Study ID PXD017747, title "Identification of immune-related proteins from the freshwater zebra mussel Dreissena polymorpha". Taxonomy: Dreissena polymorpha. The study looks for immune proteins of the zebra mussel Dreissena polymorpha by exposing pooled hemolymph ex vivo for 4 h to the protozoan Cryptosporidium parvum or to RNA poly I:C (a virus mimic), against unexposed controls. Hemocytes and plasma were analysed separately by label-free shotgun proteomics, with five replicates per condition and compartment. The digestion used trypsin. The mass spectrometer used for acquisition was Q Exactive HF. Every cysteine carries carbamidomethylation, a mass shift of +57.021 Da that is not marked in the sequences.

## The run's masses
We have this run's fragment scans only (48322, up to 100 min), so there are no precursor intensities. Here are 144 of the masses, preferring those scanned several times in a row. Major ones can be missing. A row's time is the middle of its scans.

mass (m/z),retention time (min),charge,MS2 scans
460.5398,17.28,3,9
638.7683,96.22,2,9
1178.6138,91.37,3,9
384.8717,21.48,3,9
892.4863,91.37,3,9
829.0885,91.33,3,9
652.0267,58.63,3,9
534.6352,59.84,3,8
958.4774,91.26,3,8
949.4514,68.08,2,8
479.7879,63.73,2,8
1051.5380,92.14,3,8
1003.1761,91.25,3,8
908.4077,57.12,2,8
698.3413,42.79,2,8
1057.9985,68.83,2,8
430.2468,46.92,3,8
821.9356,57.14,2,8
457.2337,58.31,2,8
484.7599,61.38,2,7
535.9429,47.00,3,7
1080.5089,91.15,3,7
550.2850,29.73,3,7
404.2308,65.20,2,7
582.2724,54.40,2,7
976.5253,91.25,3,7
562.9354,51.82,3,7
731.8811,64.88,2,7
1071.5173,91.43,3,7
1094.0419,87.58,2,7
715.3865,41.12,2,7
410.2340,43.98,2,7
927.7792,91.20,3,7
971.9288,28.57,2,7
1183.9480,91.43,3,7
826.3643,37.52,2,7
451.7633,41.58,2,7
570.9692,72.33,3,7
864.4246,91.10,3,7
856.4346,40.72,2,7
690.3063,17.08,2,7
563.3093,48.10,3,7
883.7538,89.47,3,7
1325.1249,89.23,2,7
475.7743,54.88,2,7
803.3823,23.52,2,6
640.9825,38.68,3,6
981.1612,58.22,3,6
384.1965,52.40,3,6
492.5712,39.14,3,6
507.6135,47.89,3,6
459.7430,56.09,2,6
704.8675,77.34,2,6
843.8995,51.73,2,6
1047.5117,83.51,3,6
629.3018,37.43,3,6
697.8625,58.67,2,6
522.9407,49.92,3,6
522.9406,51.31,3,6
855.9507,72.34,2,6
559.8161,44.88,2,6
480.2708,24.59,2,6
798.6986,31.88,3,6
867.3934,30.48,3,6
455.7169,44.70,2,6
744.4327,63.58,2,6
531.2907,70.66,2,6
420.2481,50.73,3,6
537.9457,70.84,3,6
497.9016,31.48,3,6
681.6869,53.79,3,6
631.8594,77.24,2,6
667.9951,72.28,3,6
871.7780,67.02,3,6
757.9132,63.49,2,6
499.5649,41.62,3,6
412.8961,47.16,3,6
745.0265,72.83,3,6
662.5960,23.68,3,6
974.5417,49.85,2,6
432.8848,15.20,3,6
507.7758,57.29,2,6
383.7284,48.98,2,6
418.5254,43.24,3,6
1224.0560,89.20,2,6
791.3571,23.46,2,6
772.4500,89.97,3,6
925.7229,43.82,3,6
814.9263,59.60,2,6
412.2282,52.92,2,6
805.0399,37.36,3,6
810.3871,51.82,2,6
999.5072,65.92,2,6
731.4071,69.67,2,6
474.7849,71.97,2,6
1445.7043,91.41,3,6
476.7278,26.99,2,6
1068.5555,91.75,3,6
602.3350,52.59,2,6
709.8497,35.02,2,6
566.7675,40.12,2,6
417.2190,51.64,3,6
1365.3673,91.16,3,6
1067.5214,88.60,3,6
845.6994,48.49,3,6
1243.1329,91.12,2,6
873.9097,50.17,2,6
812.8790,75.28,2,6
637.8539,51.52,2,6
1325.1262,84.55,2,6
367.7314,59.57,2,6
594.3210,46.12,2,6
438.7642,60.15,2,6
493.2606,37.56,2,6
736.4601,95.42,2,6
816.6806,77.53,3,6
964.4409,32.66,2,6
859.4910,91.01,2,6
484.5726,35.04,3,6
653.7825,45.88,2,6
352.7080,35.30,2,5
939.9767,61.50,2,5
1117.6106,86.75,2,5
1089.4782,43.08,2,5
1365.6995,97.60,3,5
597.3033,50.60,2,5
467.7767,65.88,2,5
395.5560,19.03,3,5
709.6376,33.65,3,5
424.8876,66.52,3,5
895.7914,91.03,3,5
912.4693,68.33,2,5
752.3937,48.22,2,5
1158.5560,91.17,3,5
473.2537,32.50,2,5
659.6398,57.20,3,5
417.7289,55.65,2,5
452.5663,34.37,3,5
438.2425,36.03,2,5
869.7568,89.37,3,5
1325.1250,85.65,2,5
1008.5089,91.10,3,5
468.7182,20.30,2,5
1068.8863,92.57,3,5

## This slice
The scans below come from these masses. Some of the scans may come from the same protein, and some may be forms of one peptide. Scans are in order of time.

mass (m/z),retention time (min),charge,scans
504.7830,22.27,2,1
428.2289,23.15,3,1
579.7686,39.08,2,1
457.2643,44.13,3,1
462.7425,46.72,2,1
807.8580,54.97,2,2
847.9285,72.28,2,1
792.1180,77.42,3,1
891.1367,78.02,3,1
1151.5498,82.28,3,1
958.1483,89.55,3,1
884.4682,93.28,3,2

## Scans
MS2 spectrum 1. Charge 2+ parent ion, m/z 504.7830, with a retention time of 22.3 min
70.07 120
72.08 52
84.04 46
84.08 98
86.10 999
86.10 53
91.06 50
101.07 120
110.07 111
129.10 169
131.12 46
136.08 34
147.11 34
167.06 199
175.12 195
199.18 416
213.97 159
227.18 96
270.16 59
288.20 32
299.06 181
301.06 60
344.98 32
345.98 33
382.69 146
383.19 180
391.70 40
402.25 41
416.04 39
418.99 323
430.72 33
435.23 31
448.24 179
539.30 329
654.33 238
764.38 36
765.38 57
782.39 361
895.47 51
Peptide matches:
1. ILQDHNIR	99%
From: Sulfatase N-terminal domain-containing protein (DPMN_027439, A0A9D4RDG2)
Ions assigned:
- Q-NH3 immonium, 84.04
- L/I immonium, 86.10
- Q immonium, 101.07
- H immonium, 110.07
- y1, 175.12
- a2, 199.18
- b2, 227.18
- y4^2, 270.16
- y2, 288.20
- y6-H2O^2, 382.69
- y6-NH3^2, 383.19
- y6^2, 391.70
- y3, 402.25
- y7^2, 448.24
- y4, 539.30
- y5, 654.33
- y6-H2O, 764.38
- y6, 782.39
- y7, 895.47

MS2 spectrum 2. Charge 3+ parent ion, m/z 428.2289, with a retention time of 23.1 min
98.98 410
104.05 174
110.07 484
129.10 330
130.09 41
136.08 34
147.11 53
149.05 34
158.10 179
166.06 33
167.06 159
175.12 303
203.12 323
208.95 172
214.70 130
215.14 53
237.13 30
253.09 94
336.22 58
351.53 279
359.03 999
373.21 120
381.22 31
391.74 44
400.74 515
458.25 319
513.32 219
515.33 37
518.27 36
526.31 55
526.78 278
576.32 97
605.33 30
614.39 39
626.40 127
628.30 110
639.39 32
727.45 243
Peptide matches:
1. MVHDERVQLR	99%
From: C1q domain-containing protein (DPMN_192722, A0A9D4BH43)
Ions assigned:
- M immonium, 104.05
- H immonium, 110.07
- y1, 175.12
- a2, 203.12
- y5^2, 336.22
- y8^3, 351.53
- y6-H2O^2, 391.74
- y6^2, 400.74
- y7^2, 458.25
- y4, 515.33
- y8-NH3^2, 518.27
- y8^2, 526.78
- y9^2, 576.32

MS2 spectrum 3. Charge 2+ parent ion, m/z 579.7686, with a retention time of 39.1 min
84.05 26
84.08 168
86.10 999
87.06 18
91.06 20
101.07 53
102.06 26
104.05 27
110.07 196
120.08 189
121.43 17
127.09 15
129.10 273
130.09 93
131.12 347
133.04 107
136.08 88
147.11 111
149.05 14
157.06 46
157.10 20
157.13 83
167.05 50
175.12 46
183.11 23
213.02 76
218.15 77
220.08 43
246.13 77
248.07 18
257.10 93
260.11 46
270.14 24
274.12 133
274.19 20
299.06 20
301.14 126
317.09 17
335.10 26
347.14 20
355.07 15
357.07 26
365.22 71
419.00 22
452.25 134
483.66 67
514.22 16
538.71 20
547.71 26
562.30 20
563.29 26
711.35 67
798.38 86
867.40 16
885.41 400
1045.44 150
Peptide matches:
1. ICSSMQSFAK	99%
From: C1q domain-containing protein (DPMN_192722, A0A9D4BH43)
Ions assigned:
- Q-NH3 immonium, 84.05
- K-NH3 immonium, 84.08
- L/I immonium, 86.10
- Q immonium, 101.07
- M immonium, 104.05
- F immonium, 120.08
- y1-H2O, 129.10
- y1-NH3, 130.09
- C(cam) immonium, 133.04
- y1, 147.11
- y2, 218.15
- CS-CO internal, 220.08
- a2, 246.13
- CS internal, 248.07
- MQ internal, 260.11
- b2, 274.12
- CSS-H2O internal, 317.09
- CSS internal, 335.10
- SMQ internal, 347.14
- y3, 365.22
- y4, 452.25
- y9-H2O^2, 514.22
- y5-NH3, 563.29
- y6, 711.35
- y7, 798.38
- y8-H2O, 867.40
- y8, 885.41
- y9, 1045.44

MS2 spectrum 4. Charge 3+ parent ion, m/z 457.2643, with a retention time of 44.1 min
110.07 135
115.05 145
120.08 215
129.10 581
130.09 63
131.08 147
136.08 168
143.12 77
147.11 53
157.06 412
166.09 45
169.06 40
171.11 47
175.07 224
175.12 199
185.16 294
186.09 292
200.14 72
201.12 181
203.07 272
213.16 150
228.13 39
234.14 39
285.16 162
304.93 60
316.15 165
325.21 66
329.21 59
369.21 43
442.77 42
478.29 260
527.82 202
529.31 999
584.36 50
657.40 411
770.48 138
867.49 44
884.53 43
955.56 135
Peptide matches:
1. SDLVANIKPSAVR	99%
From: Uncharacterized protein (DPMN_059409, A0A9D4C424)
Ions assigned:
- VA-CO internal, 143.12
- VA internal, 171.11
- a2, 175.07
- y1, 175.12
- LV-CO internal, 185.16
- AN internal, 186.09
- NI-CO internal, 200.14
- b2, 203.07
- LV internal, 213.16
- NI internal, 228.13
- VAN internal, 285.16
- b3, 316.15
- y6^2, 329.21
- y8^2, 442.77
- y9^2, 478.29
- y10^2, 527.82
- y5, 529.31
- y11^2, 584.36
- y6, 657.40
- y7, 770.48
- y8, 884.53
- y9, 955.56

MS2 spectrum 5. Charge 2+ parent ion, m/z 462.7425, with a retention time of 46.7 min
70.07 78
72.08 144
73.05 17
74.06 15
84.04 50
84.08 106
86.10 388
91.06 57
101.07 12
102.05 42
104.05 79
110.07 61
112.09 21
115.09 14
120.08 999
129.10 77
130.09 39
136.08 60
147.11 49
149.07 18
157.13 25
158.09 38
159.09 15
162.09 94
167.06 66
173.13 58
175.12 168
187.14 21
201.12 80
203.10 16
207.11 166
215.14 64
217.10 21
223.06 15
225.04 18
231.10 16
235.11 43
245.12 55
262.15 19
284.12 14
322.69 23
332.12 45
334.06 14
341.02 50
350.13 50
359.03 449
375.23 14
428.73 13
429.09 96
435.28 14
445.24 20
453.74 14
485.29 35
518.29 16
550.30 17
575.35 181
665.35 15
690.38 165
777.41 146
Peptide matches:
1. FSDISLSR	99%
From: Uncharacterized protein (DPMN_059409, A0A9D4C424)
Ions assigned:
- L/I immonium, 86.10
- R-NH3 immonium, 112.09
- F immonium, 120.08
- y1-NH3, 158.09
- IS-CO internal, 173.13
- y1, 175.12
- IS internal, 201.12
- a2, 207.11
- b2-H2O, 217.10
- b2, 235.11
- y2-NH3, 245.12
- y2, 262.15
- b3-H2O, 332.12
- b3, 350.13
- y3, 375.23
- y4-NH3, 445.24
- precursor-H2O^2, 453.74
- y5, 575.35
- y6, 690.38
- y7, 777.41

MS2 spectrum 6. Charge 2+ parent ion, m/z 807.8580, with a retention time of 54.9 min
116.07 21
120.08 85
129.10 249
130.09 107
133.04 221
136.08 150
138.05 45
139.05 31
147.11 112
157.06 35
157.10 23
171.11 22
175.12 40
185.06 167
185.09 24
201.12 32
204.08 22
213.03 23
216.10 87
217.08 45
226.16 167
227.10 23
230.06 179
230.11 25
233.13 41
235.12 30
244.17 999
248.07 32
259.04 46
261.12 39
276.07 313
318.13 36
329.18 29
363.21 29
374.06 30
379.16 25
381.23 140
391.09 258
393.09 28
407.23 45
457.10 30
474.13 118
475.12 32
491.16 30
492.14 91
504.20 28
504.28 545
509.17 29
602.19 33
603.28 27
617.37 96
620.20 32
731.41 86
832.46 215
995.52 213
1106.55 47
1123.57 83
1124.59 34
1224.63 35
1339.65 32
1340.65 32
Peptide matches:
1. CDDTQYTNLPYPK	99%
From: Uncharacterized protein (DPMN_045243, A0A9D4D5V9)
Ions assigned:
- y1-H2O, 129.10
- y1-NH3, 130.09
- a1, 133.04
- Y immonium, 136.08
- y1, 147.11
- TN internal, 216.10
- DT internal, 217.08
- y2-H2O, 226.16
- TQ internal, 230.11
- PY-CO internal, 233.13
- y2, 244.17
- a2, 248.07
- PY internal, 261.12
- b2, 276.07
- TNL internal, 329.18
- YTN internal, 379.16
- b3, 391.09
- y3, 407.23
- b4-H2O, 474.13
- b4, 492.14
- y4, 504.28
- b5-H2O, 602.19
- y5, 617.37
- b5, 620.20
- y6, 731.41
- y7, 832.46
- y8, 995.52
- y9-NH3, 1106.55
- y10, 1224.63
- y11, 1339.65
- y11 isotope, 1340.65

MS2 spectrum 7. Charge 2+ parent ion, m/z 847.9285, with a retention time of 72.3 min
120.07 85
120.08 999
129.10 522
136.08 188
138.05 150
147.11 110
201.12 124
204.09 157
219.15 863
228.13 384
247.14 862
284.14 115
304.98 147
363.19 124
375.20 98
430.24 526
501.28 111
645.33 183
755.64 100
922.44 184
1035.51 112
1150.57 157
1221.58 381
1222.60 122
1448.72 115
Peptide matches:
1. VFVQADINYGSAPWK	99%
From: Uncharacterized protein (DPMN_059409, A0A9D4C424)
Ions assigned:
- F immonium, 120.08
- y1-H2O, 129.10
- Y immonium, 136.08
- y1, 147.11
- a2, 219.15
- VQ internal, 228.13
- b2, 247.14
- PW internal, 284.14
- y3, 430.24
- y4, 501.28
- y6, 645.33
- y8, 922.44
- y9, 1035.51
- y10, 1150.57
- y11, 1221.58
- y13, 1448.72

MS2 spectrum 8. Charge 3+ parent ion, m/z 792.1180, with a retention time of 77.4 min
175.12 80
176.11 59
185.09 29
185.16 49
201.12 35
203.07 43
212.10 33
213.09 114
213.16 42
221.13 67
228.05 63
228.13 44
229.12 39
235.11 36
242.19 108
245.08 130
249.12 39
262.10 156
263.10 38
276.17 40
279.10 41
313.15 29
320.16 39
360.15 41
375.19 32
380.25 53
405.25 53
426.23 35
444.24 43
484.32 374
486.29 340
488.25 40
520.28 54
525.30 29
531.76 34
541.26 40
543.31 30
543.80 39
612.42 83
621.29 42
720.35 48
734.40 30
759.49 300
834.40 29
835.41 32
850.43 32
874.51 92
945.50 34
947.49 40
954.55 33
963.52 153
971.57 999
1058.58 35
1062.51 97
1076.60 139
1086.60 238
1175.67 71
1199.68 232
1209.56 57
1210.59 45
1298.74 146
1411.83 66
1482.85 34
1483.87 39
Peptide matches:
1. ITALKNALICTVLASAGQQRSR picked at isotope +3	40%
From: COP9 signalosome complex subunit 4 (DPMN_027047, A0A9D4LSC8), if the peptide is right
Ions assigned:
- y1, 175.12
- b11, 1199.68
- b12, 1298.74
- b13, 1411.83
- b14, 1482.85
- b14 isotope, 1483.87

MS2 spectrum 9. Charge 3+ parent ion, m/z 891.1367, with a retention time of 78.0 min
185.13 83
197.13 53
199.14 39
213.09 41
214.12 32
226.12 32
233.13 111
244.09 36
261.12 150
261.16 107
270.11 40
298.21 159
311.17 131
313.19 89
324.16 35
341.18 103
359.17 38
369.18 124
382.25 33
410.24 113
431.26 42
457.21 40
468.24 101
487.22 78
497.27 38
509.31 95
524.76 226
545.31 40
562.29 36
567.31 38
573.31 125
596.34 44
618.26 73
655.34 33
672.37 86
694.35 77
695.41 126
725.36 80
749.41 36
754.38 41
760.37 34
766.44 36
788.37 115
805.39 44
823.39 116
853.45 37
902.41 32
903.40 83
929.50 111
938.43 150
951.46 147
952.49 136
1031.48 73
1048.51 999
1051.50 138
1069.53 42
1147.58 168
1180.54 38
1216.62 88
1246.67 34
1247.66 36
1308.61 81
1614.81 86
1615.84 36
Peptide matches:
1. YPVNVVWAKPDGVVVPPEYMGLNK	99%
From: Uncharacterized protein (DPMN_045243, A0A9D4D5V9)
Ions assigned:
- PV internal, 197.13
- VV internal, 199.14
- PD internal, 213.09
- VN internal, 214.12
- a2, 233.13
- b2, 261.12
- y2, 261.16
- PDG internal, 270.11
- VVV internal, 298.21
- PVN internal, 311.17
- VNV internal, 313.19
- PPE internal, 324.16
- KPD internal, 341.18
- PDGV internal, 369.18
- PVNV internal, 410.24
- y4, 431.26
- b4-NH3, 457.21
- PDGVV internal, 468.24
- PPEY internal, 487.22
- PVNVV internal, 509.31
- y9^2, 524.76
- a5, 545.31
- y5, 562.29
- PDGVVV internal, 567.31
- b5, 573.31
- PPEYM internal, 618.26
- b6-NH3, 655.34
- b6, 672.37
- y6, 725.36
- b8, 929.50
- y8, 951.46
- y9-NH3, 1031.48
- y9, 1048.51
- y10, 1147.58
- y11, 1246.67
- y15, 1614.81

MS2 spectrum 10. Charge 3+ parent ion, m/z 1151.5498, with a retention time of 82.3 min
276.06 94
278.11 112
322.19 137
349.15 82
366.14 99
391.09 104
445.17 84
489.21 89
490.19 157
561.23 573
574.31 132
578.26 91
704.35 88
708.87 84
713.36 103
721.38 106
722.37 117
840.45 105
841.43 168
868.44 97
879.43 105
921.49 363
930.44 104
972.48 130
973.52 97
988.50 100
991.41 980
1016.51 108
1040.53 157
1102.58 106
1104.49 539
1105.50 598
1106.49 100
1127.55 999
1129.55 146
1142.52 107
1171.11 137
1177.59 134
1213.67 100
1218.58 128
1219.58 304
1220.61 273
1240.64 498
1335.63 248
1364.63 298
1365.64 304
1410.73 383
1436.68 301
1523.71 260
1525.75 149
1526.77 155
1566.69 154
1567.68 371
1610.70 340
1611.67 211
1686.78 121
Peptide matches:
1. CDDTQYTNLPYPKDTIDGLLGTQQYVEFR picked at isotope +2	80%
2. CDDTQYTN[+0.9840]LPYPKDTIDGLLGTQQYVEFR picked at isotope +1	10%
From: Uncharacterized protein (DPMN_045243, A0A9D4D5V9)
Ions assigned (top candidate):
- b2, 276.06
- y2, 322.19
- b3, 391.09
- y5, 713.36
- y6, 841.43
- y18^2, 1040.53
- y9, 1127.55
- y10, 1240.64
- y12, 1410.73
- y13, 1525.75
- y13 isotope, 1526.77

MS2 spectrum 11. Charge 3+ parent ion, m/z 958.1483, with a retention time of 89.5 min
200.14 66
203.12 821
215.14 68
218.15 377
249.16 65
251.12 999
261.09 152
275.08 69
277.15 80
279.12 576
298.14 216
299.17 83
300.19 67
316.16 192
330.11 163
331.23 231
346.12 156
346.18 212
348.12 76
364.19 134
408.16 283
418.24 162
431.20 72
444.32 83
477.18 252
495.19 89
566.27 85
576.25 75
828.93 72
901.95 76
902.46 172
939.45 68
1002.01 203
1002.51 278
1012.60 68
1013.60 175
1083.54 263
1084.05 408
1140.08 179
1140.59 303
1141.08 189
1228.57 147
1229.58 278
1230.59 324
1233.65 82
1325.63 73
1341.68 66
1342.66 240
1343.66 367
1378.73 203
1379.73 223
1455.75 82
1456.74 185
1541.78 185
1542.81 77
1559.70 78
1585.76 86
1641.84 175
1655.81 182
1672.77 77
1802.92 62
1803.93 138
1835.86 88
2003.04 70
Peptide matches:
1. FMESVIYSLFNYGSNVREEYLLAK	99%
From: Ras GTPase-activating-like protein IQGAP1 (DPMN_106592, A0A9D4K591)
Ions assigned:
- y2-H2O, 200.14
- y2, 218.15
- a2, 251.12
- b2, 279.12
- SVI internal, 300.19
- MES-H2O internal, 330.11
- y3, 331.23
- IYS-H2O internal, 346.18
- MES internal, 348.12
- IYS internal, 364.19
- b3, 408.16
- y4, 444.32
- b4-H2O, 477.18
- b4, 495.19
- b5-H2O, 576.25
- y15^2, 901.95
- y17^2, 1002.01
- y17^2 isotope, 1002.51
- y18^2, 1083.54
- y19^2, 1140.08
- y19^2 isotope, 1140.59
- y12, 1378.73
- y12 isotope, 1379.73
- y13, 1541.78
- y14, 1655.81
- y15, 1802.92
- y17, 2003.04

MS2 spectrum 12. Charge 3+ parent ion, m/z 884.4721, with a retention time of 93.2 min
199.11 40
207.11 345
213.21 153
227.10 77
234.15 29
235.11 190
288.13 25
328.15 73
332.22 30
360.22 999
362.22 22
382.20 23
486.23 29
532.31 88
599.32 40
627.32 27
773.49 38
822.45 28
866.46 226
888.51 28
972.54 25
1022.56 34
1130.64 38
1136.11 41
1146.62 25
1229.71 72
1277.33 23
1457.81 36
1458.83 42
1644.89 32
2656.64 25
Peptide matches: no confident match

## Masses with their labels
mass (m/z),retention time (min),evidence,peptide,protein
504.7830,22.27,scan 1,ILQDHNIR,Sulfatase N-terminal domain-containing protein (A0A9D4RDG2)
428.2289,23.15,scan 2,MVHDERVQLR,C1q domain-containing protein (A0A9D4BH43)
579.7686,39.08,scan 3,ICSSMQSFAK,C1q domain-containing protein (A0A9D4BH43)
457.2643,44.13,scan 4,SDLVANIKPSAVR,Uncharacterized protein (A0A9D4C424)
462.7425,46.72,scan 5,FSDISLSR,Uncharacterized protein (A0A9D4C424)
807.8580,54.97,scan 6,CDDTQYTNLPYPK,Uncharacterized protein (A0A9D4D5V9)
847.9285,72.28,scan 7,VFVQADINYGSAPWK,Uncharacterized protein (A0A9D4C424)
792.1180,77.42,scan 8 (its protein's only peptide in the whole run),ITALKNALICTVLASAGQQRSR picked at isotope +3 (only a guess),"COP9 signalosome complex subunit 4 (A0A9D4LSC8), if the peptide is right (rests on one peptide)"
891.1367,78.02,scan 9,YPVNVVWAKPDGVVVPPEYMGLNK,Uncharacterized protein (A0A9D4D5V9)
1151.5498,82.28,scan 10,CDDTQYTNLPYPKDTIDGLLGTQQYVEFR picked at isotope +2 (uncertain),Uncharacterized protein (A0A9D4D5V9)
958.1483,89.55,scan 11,FMESVIYSLFNYGSNVREEYLLAK,Ras GTPase-activating-like protein IQGAP1 (A0A9D4K591)
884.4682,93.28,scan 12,unknown,-

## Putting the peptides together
- Scans 2 and 3: 2 peptides of C1q domain-containing protein (DPMN_192722, A0A9D4BH43). These scans cover residues 64-73 and 197-206 of its 242 residues.
- Scans 4, 5 and 7: 3 peptides of Uncharacterized protein (DPMN_059409, A0A9D4C424). These scans cover residues 248-262, 1339-1346 and 1378-1390 of its 2813 residues.
- Scans 6, 9 and 10: 3 peptides of Uncharacterized protein (DPMN_045243, A0A9D4D5V9). These scans cover residues 54-82 and 120-143 of its 250 residues.